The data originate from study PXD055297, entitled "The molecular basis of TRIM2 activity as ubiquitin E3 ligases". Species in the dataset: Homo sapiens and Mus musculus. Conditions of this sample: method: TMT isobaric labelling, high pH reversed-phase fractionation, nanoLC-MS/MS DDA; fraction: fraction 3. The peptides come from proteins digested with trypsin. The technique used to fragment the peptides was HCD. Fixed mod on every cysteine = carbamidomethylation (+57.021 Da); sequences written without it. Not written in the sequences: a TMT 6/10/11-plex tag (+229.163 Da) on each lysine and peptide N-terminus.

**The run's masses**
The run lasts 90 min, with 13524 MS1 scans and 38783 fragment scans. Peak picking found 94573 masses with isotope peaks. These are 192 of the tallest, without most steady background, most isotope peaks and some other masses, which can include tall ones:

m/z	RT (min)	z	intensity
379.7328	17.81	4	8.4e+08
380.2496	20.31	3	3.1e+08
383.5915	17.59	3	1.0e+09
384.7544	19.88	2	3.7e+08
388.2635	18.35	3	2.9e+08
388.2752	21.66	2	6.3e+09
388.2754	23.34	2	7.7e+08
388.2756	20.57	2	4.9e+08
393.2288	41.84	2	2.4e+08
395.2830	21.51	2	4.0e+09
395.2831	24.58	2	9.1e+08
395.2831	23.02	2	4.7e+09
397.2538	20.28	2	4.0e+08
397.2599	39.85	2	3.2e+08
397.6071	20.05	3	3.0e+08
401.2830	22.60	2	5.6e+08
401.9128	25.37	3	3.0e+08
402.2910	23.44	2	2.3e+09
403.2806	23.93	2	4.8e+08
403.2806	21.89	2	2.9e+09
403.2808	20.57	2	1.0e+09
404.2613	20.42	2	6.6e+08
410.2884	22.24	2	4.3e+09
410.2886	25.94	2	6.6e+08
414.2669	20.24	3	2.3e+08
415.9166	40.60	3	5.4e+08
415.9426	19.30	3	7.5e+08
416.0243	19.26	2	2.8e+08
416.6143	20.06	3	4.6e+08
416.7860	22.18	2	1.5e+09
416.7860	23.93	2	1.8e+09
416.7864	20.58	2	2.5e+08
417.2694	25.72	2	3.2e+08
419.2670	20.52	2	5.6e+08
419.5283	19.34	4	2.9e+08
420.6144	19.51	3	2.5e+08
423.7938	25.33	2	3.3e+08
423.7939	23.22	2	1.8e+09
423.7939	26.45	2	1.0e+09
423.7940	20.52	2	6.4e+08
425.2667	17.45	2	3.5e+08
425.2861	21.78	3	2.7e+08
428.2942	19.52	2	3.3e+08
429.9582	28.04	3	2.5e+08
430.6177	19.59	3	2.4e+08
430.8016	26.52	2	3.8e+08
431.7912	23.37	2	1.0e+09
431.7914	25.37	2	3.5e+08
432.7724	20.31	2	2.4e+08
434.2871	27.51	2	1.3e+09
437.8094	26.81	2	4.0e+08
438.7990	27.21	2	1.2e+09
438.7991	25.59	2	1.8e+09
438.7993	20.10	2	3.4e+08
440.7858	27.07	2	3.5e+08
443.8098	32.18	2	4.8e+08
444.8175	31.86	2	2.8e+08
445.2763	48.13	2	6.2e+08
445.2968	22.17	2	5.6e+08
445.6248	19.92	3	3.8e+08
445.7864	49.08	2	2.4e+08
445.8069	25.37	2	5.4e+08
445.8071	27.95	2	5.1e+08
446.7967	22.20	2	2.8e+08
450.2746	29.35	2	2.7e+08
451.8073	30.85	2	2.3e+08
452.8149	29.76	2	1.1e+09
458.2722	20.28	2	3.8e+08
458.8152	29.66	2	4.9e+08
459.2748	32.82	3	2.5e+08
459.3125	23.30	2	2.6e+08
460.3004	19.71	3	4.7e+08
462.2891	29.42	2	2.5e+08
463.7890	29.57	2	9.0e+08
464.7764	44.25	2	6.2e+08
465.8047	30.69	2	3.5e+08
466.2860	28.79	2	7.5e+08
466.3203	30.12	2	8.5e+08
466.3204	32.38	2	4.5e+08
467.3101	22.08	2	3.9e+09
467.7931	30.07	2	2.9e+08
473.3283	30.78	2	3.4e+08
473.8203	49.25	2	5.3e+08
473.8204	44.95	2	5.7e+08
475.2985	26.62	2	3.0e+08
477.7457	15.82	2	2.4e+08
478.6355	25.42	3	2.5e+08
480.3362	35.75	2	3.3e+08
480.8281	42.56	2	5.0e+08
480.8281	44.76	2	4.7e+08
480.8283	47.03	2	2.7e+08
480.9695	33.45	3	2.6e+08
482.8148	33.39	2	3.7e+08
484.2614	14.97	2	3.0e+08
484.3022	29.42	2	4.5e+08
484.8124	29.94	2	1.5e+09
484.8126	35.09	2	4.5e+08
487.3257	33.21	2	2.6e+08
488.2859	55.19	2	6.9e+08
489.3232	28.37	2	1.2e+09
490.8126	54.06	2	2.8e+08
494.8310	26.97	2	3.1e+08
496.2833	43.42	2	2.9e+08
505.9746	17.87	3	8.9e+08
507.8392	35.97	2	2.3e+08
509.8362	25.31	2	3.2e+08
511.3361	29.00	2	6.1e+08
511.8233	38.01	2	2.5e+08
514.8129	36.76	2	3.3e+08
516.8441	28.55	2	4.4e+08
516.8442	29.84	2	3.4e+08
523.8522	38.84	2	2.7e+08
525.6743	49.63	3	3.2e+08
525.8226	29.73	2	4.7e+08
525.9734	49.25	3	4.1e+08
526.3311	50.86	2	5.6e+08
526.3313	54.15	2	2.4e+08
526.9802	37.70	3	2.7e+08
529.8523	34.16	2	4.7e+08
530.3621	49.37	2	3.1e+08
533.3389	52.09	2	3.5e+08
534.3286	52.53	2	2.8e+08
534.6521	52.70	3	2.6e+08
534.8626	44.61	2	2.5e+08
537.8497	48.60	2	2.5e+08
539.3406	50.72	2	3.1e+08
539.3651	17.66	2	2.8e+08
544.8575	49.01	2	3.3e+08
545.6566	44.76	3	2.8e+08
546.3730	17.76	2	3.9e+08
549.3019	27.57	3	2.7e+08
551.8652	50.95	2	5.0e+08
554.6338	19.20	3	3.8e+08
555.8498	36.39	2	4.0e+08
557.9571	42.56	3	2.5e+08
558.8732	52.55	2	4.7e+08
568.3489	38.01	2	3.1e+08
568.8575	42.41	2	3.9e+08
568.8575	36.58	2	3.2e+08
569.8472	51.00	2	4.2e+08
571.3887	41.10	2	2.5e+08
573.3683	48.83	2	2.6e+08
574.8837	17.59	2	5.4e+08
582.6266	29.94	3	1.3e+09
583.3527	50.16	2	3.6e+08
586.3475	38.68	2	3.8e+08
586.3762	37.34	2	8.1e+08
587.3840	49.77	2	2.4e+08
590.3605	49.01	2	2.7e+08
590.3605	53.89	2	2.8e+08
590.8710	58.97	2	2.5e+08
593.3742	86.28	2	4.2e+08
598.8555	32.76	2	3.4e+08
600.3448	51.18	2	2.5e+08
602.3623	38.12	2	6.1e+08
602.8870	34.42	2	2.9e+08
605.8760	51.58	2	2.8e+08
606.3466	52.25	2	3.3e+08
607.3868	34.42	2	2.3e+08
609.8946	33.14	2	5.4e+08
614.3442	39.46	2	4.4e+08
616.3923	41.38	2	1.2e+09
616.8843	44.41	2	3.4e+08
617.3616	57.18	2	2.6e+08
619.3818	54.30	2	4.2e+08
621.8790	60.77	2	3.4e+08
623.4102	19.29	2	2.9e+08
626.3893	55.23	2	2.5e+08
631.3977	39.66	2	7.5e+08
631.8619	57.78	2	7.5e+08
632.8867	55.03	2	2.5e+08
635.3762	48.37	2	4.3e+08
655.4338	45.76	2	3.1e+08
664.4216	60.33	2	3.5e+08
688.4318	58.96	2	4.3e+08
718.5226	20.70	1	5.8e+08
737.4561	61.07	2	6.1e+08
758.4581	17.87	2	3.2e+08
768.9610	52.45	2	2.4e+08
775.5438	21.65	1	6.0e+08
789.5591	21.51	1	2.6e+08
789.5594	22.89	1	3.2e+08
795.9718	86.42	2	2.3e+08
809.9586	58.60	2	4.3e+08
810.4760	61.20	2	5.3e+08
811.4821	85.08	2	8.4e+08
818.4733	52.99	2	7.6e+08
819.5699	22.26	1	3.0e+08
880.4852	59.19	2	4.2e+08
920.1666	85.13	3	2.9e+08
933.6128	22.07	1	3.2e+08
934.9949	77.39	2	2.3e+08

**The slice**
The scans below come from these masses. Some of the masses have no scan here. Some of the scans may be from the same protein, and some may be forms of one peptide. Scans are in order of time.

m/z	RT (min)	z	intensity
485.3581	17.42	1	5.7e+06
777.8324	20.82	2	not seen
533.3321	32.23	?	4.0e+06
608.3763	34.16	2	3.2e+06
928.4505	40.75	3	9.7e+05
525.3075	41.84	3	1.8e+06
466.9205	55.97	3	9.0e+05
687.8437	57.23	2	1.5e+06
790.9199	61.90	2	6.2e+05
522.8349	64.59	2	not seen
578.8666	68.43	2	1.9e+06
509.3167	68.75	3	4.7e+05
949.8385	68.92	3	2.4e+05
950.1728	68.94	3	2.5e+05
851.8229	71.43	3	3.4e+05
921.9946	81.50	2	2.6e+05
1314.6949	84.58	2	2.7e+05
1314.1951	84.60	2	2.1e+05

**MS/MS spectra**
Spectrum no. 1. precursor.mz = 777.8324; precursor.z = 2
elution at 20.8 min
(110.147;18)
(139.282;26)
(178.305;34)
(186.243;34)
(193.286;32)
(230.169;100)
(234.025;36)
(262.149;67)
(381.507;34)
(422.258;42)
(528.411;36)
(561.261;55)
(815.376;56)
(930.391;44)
Fragment annotation: tag ion (230.169) | y2 (262.149) | a2 (422.258) | y5-CH4SO (561.261) | b5 (815.376) | b6 (930.391)
Rank 1: GYSYDDSM(ox)ESR [90%]
From: Pre-mRNA-splicing factor CWC22 homolog (Cwc22, Q8C5N3)

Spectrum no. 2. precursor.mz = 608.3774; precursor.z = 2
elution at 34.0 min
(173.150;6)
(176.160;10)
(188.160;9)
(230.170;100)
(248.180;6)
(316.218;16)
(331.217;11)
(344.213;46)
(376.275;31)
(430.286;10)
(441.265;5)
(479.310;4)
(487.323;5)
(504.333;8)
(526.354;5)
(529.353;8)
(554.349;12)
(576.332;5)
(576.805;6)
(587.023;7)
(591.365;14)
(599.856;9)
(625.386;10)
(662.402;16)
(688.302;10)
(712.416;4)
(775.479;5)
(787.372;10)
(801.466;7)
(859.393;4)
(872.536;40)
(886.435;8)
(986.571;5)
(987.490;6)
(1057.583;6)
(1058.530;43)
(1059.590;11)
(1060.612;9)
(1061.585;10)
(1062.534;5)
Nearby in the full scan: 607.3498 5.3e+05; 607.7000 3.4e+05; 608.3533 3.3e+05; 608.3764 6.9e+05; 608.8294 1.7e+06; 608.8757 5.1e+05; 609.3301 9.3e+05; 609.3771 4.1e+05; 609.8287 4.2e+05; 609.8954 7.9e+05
Fragment annotation: tag ion (230.170) | a1 (316.218) | b1 (344.213) | y1 (376.275) | b2 (441.265) | y2 (504.333) | a3 (526.354) | b3 (554.349) | y3 (591.365) | parent-NH3++ (599.856) | b4 (625.386) | y4 (662.402) | b5 (712.416) | y5 (775.479) | y6 (872.536)
Rank 1: NPLASQK [99%]
From: Glutamate receptor-interacting protein 1 (Grip1, Q925T6)

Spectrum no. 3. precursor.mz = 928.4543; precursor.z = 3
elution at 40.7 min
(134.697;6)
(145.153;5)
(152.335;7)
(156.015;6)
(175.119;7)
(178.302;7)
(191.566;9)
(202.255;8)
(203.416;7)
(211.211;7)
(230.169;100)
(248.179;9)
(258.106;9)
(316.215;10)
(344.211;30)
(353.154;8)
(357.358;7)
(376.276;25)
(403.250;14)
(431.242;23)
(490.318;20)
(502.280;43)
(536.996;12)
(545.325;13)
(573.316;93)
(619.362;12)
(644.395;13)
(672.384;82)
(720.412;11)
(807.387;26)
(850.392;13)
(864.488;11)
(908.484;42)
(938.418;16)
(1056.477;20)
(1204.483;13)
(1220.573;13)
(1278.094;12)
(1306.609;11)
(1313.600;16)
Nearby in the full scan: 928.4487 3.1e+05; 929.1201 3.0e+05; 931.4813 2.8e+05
Fragment annotation: tag ion (230.169) | a1 (316.215) | b1 (344.211) | y1 (376.276) | a2 (403.250) | b2 (431.242) | y2 (490.318) | b3 (502.280) | a4 (545.325) | b4 (573.316) | y3 (619.362) | b5 (672.384) | y4 (720.412) | b13++ (807.387) | y12++ (850.392) | y6 (908.484) | b15++ (938.418) | y16++ (1056.477) | y20++ (1220.573)
Rank 1: NSAAVPGEEEREDFDTSTENK [99%]
From: a variant or close relative of Bromodomain adjacent to zinc finger domain protein 1A (Baz1a, O88379)

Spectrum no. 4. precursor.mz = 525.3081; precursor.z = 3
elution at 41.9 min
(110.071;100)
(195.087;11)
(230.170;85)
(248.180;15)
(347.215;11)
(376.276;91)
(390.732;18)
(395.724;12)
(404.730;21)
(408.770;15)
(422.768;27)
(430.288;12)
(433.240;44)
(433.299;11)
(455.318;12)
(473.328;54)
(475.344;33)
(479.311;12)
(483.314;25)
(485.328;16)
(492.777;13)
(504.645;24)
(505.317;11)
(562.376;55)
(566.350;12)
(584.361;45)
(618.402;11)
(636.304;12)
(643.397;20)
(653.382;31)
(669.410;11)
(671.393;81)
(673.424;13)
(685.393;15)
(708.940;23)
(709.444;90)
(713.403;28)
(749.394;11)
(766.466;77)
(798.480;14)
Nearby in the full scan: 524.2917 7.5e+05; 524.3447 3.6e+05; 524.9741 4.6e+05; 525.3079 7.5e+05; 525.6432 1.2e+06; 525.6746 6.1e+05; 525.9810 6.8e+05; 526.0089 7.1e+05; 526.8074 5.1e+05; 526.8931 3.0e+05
Fragment annotation: imm(H) (110.071) | int. HG (195.087) | tag ion (230.170) | y1 (376.276) | b6-H2O++ (395.724) | b6++ (404.730) | b7++ (433.240) | a3 (455.318) | y2 (475.344) | b3 (483.314) | y3 (562.376) | b4-H2O (566.350) | b4 (584.361) | a5 (643.397) | b5-H2O (653.382) | b5 (671.393) | y4 (709.444) | y5 (766.466)
Rank 1: GPVTSHGFSVK [99%]
From: Fibronectin type III domain-containing protein 3B (Fndc3b, Q6NWW9)

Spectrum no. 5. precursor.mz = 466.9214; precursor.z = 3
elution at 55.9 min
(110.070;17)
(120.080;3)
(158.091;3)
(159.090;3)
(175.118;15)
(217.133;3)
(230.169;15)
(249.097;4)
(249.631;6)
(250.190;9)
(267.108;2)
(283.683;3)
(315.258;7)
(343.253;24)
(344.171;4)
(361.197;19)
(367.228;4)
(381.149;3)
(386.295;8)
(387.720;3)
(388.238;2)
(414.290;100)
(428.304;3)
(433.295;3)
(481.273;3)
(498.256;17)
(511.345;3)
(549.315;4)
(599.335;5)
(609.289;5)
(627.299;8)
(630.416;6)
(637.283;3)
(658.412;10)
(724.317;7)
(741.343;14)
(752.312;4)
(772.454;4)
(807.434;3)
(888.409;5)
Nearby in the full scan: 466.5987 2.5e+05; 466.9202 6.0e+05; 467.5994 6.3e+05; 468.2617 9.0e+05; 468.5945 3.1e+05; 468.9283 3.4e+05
Fragment annotation: imm(H) (110.070) | imm(F) (120.080) | y1-NH3 (158.091) | imm(W) (159.090) | y1 (175.118) | tag ion (230.169) | int. EH-H2O (249.097) | y3++ (249.631) | int. EH (267.108) | a1 (315.258) | b1 (343.253) | y2-NH3 (344.171) | y2 (361.197) | int. NEH (381.149) | a2 (386.295) | b2 (414.290) | y3 (498.256) | b3 (511.345) | y4-H2O (609.289) | y4 (627.299) | a4 (630.416) | b4 (658.412) | y5-NH3 (724.317) | y5 (741.343) | b5 (772.454) | y6 (888.409)
Rank 1: LAPFNEHWR [99%]
From: Carbohydrate sulfotransferase 12 (Chst12, Q99LL3)

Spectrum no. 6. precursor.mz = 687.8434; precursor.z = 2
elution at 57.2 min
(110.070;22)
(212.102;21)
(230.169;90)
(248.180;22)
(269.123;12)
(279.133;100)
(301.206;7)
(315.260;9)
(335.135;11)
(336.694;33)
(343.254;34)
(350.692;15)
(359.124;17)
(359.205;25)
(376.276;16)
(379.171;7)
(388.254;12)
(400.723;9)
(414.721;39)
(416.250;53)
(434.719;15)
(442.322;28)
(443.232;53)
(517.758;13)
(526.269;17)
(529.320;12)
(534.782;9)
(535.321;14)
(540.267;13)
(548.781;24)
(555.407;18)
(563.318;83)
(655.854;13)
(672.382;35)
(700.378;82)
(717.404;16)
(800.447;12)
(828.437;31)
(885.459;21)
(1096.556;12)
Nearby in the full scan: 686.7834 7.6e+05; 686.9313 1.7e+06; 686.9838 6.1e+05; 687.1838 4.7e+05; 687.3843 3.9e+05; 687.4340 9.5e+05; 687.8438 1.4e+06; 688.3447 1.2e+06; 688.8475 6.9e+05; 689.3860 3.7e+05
Fragment annotation: imm(H) (110.070) | int. PN (212.102) | tag ion (230.169) | int. GPN (269.123) | y2 (279.133) | a1 (388.254) | b4++ (414.721) | b1 (416.250) | b5-NH3++ (434.719) | b5++ (443.232) | a2 (535.321) | b7-NH3++ (540.267) | b7++ (548.781) | b2 (563.318) | a3 (672.382) | b3 (700.378) | b4 (828.437) | b5 (885.459) | b7 (1096.556)
Rank 1: WFHQGPNPY [98%]
From: Oxysterol-binding protein-related protein 1 (Osbpl1a, Q91XL9)

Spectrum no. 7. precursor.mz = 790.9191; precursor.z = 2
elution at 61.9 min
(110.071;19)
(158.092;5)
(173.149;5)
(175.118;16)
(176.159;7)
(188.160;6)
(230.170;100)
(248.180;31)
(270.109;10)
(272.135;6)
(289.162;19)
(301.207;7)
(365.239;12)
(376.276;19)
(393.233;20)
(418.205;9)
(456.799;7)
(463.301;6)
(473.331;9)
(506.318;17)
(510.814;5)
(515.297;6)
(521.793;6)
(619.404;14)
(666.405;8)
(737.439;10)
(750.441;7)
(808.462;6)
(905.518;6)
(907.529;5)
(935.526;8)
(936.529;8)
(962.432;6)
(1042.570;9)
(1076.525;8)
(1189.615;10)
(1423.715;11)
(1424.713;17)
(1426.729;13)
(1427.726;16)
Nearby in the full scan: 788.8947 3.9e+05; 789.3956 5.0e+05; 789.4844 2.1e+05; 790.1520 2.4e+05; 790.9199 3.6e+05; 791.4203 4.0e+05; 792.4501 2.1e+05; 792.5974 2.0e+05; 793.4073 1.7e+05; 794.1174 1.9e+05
Fragment annotation: y1-NH3 (158.092) | y1 (175.118) | tag ion (230.170) | y2-NH3 (272.135) | y2 (289.162) | a1 (365.239) | b1 (393.233) | y3 (418.205) | b2 (506.318) | b3 (619.404) | b4 (750.441) | a6 (907.529) | b6 (935.526) | b6 isotope (936.529) | y8 (962.432)
Rank 1: YLLMGQVEENR [99%]
From: Procollagen C-endopeptidase enhancer 1 (Pcolce, Q61398)

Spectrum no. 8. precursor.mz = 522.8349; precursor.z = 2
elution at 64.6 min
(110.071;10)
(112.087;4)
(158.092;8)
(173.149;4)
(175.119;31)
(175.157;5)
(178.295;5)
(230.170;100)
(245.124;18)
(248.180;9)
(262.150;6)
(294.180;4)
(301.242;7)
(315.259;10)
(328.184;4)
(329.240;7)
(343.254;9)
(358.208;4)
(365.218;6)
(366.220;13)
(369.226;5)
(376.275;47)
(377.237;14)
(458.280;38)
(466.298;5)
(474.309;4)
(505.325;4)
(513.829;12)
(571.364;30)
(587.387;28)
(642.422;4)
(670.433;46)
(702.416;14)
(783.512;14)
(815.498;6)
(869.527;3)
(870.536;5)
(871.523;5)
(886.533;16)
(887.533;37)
Fragment annotation: imm(R-NH3) (112.087) | y1-NH3 (158.092) | y1 (175.119) | tag ion (230.170) | y2-NH3 (245.124) | y2 (262.150) | a1 (315.259) | int. DLV (328.184) | b1 (343.254) | y3-NH3 (358.208) | b2 (458.280) | parent-H2O++ (513.829) | b3 (571.364) | y5 (587.387) | b4 (670.433) | y6 (702.416) | b5 (783.512)
Rank 1: LDLVISR [95%]
From: Glutamate receptor-interacting protein 1 (Grip1, Q925T6) (or a close relative)

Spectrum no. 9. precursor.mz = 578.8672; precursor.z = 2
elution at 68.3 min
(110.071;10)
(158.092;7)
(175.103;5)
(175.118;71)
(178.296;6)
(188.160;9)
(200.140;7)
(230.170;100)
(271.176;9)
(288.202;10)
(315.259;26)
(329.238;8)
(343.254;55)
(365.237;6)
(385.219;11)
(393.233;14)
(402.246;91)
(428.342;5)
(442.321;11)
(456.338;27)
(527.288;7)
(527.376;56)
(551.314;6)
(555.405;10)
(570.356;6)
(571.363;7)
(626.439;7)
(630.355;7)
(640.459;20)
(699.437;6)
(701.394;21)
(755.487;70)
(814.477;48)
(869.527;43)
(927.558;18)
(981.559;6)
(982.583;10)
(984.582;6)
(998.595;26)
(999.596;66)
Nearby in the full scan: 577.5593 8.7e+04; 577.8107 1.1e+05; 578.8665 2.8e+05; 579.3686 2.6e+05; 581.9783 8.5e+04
Fragment annotation: y1-NH3 (158.092) | y1 (175.118) | tag ion (230.170) | y2-NH3 (271.176) | y2 (288.202) | a1 (315.259) | b1 (343.254) | y3-NH3 (385.219) | y3 (402.246) | a2 (428.342) | b2 (456.338) | b3 (527.376) | parent-NH3++ (570.356) | y5 (630.355) | b4 (640.459) | y6 (701.394) | b5 (755.487) | y7 (814.477) | b6 (869.527)
Rank 1: LLAIDNIR [99%]
From: Glutamate receptor-interacting protein 1 (Grip1, Q925T6) (or a close relative)

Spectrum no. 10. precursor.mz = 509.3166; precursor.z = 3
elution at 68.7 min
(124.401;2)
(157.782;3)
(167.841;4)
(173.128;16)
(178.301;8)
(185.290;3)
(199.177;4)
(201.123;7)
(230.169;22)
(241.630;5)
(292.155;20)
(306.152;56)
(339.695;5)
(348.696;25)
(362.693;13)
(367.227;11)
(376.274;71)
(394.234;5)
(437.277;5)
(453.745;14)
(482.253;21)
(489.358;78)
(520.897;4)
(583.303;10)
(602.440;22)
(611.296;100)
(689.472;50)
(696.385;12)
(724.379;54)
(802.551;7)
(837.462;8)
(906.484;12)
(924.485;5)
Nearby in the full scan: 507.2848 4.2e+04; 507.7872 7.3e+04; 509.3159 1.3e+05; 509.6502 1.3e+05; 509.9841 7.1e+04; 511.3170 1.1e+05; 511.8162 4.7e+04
Fragment annotation: int. IS-CO (173.128) | int. IS (201.123) | tag ion (230.169) | b2++ (241.630) | b3++ (306.152) | b4++ (362.693) | b1 (367.227) | y1 (376.274) | b6-H2O++ (453.745) | b2 (482.253) | y2 (489.358) | a3 (583.303) | y3 (602.440) | b3 (611.296) | y4 (689.472) | a4 (696.385) | b4 (724.379) | y5 (802.551) | b5 (837.462) | b6-H2O (906.484) | b6 (924.485)
Rank 1: HDEIISLLK [99%]
From: Glutamate receptor-interacting protein 1 (Grip1, Q925T6)

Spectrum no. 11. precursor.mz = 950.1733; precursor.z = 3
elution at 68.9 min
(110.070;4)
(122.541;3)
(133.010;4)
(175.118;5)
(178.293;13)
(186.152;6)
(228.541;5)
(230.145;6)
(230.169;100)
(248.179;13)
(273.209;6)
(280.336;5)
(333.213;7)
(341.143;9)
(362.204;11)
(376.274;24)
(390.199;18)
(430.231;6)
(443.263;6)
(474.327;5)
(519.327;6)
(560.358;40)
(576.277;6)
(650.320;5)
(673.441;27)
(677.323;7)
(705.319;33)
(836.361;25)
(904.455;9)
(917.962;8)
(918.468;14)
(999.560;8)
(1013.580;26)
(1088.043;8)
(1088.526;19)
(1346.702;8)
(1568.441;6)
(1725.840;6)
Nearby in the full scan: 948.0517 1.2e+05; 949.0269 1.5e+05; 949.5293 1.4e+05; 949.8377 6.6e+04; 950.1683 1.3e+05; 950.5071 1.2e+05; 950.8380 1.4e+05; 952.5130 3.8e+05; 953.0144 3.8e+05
Fragment annotation: tag ion (230.169) | int. PEN (341.143) | a1 (362.204) | y1 (376.274) | b1 (390.199) | y3 (560.358) | b2 (576.277) | y4 (673.441) | a3 (677.323) | b3 (705.319) | b4 (836.361) | b11++ (917.962) | b11++ isotope (918.468) | y7 (1013.580)
Rank 1: CWEMPENLSTKPQDLPSK with an M+1 precursor [90%]
From: Myelin transcription factor 1 (Myt1, Q8CFC2)

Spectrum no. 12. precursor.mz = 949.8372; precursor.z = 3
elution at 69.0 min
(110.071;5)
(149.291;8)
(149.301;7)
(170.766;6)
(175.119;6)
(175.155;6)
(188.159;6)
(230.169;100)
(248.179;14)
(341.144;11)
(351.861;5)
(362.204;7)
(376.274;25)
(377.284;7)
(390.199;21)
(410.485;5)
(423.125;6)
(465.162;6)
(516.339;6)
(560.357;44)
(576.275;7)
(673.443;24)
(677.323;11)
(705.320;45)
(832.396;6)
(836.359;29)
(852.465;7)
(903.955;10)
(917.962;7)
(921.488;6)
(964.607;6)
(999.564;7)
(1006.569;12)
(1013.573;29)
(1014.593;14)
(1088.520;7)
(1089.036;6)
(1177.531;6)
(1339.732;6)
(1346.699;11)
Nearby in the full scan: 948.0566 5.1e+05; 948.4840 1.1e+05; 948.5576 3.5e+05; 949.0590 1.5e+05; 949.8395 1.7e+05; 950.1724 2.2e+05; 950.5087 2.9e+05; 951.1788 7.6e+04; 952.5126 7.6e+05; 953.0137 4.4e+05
Fragment annotation: tag ion (230.169) | int. PEN (341.144) | a1 (362.204) | y1 (376.274) | b1 (390.199) | y3 (560.357) | b2 (576.275) | y4 (673.443) | a3 (677.323) | b3 (705.320) | b4 (836.359) | b11++ (917.962) | y14++ (1006.569) | y7 (1013.573)
Rank 1: CWEMPENLSTKPQDLPSK [90%]
From: Myelin transcription factor 1 (Myt1, Q8CFC2)

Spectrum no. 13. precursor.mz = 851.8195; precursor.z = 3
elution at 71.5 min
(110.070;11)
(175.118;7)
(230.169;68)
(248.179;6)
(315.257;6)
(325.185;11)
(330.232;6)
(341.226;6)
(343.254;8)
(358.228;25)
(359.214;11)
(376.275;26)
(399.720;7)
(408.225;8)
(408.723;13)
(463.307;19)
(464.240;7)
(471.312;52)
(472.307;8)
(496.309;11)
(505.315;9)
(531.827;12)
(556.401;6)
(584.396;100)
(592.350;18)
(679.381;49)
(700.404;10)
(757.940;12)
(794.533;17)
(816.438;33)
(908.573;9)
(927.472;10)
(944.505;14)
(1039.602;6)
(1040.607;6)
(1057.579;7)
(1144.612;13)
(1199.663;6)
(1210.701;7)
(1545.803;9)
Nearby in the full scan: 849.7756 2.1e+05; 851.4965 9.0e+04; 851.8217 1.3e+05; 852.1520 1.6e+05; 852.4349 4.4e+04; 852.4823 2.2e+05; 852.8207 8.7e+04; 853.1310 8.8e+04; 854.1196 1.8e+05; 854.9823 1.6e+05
Fragment annotation: imm(H) (110.070) | tag ion (230.169) | int. PLN (325.185) | a1 (330.232) | b1 (358.228) | y1 (376.275) | y5-H2O++ (399.720) | y5++ (408.723) | y2 (463.307) | y6-NH3++ (464.240) | b2 (471.312) | a3 (556.401) | b3 (584.396) | y3 (592.350) | y4 (679.381) | b5 (794.533) | y5 (816.438) | b6 (908.573) | y6-NH3 (927.472) | y6 (944.505) | y7 (1057.579) | y8 (1144.612)
Rank 1: QLIPLNTAESLSLQHSESK [90%]
From: Bromodomain adjacent to zinc finger domain protein 1A (Baz1a, O88379)

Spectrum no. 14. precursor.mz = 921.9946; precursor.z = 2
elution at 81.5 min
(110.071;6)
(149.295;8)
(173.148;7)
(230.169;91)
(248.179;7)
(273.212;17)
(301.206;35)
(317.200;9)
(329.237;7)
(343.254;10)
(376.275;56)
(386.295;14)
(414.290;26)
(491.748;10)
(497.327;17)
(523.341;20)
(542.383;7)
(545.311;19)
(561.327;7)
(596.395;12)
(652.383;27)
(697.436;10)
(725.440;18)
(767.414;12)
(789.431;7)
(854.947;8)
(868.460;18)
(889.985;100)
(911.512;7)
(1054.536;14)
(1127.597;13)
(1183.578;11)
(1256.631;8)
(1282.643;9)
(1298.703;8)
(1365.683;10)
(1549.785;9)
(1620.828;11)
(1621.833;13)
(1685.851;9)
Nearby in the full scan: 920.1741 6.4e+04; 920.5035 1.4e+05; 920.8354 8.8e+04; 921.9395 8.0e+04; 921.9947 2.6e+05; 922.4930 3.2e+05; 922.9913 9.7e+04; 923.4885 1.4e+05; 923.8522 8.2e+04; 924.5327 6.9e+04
Fragment annotation: tag ion (230.169) | a1 (273.212) | b1 (301.206) | y1 (376.275) | a2 (386.295) | b2 (414.290) | b3-CH4SO (497.327) | y2 (523.341) | b3 (561.327) | b4-CH4SO (596.395) | y3 (652.383) | b5-CH4SO (725.440) | y4 (767.414) | b5 (789.431) | y5 (868.460) | parent-CH4SO++ (889.985) | b6-CH4SO (911.512) | y6 (1054.536) | y7 (1183.578) | b9-CH4SO (1256.631) | y8 (1282.643) | y9-CH4SO (1365.683)
Rank 1: ALM(ox)VEWTDEFK [90%]
From: Signal transducing adapter molecule 1 (Stam, P70297)

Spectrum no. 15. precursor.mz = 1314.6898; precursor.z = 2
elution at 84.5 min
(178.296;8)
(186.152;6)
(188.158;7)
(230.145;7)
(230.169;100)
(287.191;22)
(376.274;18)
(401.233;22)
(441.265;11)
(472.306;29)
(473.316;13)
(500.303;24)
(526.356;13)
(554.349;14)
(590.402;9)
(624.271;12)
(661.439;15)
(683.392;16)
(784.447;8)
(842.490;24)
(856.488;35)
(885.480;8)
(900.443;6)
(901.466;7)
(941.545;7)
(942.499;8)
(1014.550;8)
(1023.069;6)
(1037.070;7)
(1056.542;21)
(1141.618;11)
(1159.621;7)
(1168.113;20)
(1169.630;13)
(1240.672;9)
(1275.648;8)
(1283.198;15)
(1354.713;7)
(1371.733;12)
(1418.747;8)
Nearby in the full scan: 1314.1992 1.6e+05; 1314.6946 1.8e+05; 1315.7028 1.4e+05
Fragment annotation: tag ion (230.169) | b1 (287.191) | y1 (376.274) | b2 (401.233) | a3 (472.306) | b3 (500.303) | y3 (590.402) | y4 (661.439) | b9 (1141.618)
Rank 1: GNVPSSELQIYTWM(ox)DATLK with an M+1 precursor [60%]; else GNVPSSELQ(deam)IYTWM(ox)DATLK [5%]; else another sequence or form [35%]
From: Histone deacetylase complex subunit SAP18 (Sap18, O55128), if the peptide is right

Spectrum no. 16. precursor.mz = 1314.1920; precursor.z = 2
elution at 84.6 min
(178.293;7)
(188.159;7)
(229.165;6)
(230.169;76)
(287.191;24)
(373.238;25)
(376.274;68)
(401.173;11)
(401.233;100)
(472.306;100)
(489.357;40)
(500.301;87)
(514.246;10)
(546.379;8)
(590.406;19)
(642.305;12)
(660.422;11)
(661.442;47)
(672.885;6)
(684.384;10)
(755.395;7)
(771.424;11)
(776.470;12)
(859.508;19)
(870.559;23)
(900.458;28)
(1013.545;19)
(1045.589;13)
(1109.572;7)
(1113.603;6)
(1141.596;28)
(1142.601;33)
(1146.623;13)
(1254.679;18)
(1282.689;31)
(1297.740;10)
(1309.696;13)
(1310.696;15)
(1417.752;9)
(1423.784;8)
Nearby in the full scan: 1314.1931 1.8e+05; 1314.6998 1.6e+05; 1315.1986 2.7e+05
Fragment annotation: tag ion (230.169) | b1 (287.191) | a2 (373.238) | y1 (376.274) | b2 (401.233) | a3 (472.306) | y2 (489.357) | b3 (500.301) | int. PSSEL (514.246) | y3 (590.406) | int. PSSELQ (642.305) | y4 (661.442) | b5 (684.384) | b6 (771.424) | y5 (776.470) | y6-CH4SO (859.508) | b7 (900.458) | b8 (1013.545) | y7-CH4SO (1045.589) | y7 (1109.572) | a9 (1113.603) | b9 (1141.596) | b9 isotope (1142.601) | b10 (1254.679) | y9-CH4SO (1309.696) | y9-CH4SO isotope (1310.696) | b11 (1417.752)
Rank 1: GNVPSSELQIYTWM(ox)DATLK [99%]
From: Histone deacetylase complex subunit SAP18 (Sap18, O55128)

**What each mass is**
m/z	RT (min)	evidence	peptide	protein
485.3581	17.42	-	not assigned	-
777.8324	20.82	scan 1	GYSYDDSM(ox)ESR	Cwc22
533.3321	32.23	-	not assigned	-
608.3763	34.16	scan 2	NPLASQK	Grip1
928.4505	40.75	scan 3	NSAAVPGEEEREDFDTSTENK	a variant or close relative of Baz1a
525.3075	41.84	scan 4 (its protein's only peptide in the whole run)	GPVTSHGFSVK	Fndc3b (rests on one peptide)
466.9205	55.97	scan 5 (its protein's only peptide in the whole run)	LAPFNEHWR	Chst12 (rests on one peptide)
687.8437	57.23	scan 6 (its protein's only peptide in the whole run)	WFHQGPNPY	Osbpl1a (rests on one peptide)
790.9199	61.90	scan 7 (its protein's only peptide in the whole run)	YLLMGQVEENR	Pcolce (rests on one peptide)
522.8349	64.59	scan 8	LDLVISR	Grip1 (or a close relative)
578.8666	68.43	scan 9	LLAIDNIR	Grip1 (or a close relative)
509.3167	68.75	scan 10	HDEIISLLK	Grip1
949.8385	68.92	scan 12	CWEMPENLSTKPQDLPSK	Myt1
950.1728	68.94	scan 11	CWEMPENLSTKPQDLPSK with an M+1 precursor	Myt1
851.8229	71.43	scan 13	QLIPLNTAESLSLQHSESK	Baz1a
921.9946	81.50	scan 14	ALM(ox)VEWTDEFK	Stam
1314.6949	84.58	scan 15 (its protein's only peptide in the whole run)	GNVPSSELQIYTWM(ox)DATLK with an M+1 precursor (uncertain)	Sap18, if the peptide is right (rests on one peptide)
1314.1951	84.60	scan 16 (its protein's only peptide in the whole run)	GNVPSSELQIYTWM(ox)DATLK	Sap18 (rests on one peptide)

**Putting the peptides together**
- Scans 2, 8, 9 and 10: 4 peptides of Glutamate receptor-interacting protein 1 (Grip1, Q925T6). These scans cover residues 114-122, 622-629 and 1077-1090 of its 1127 residues. 2 of the peptides could also come from a close relative.
- Scans 3 and 13: 2 peptides of Bromodomain adjacent to zinc finger domain protein 1A (Baz1a, O88379) or of its close relatives.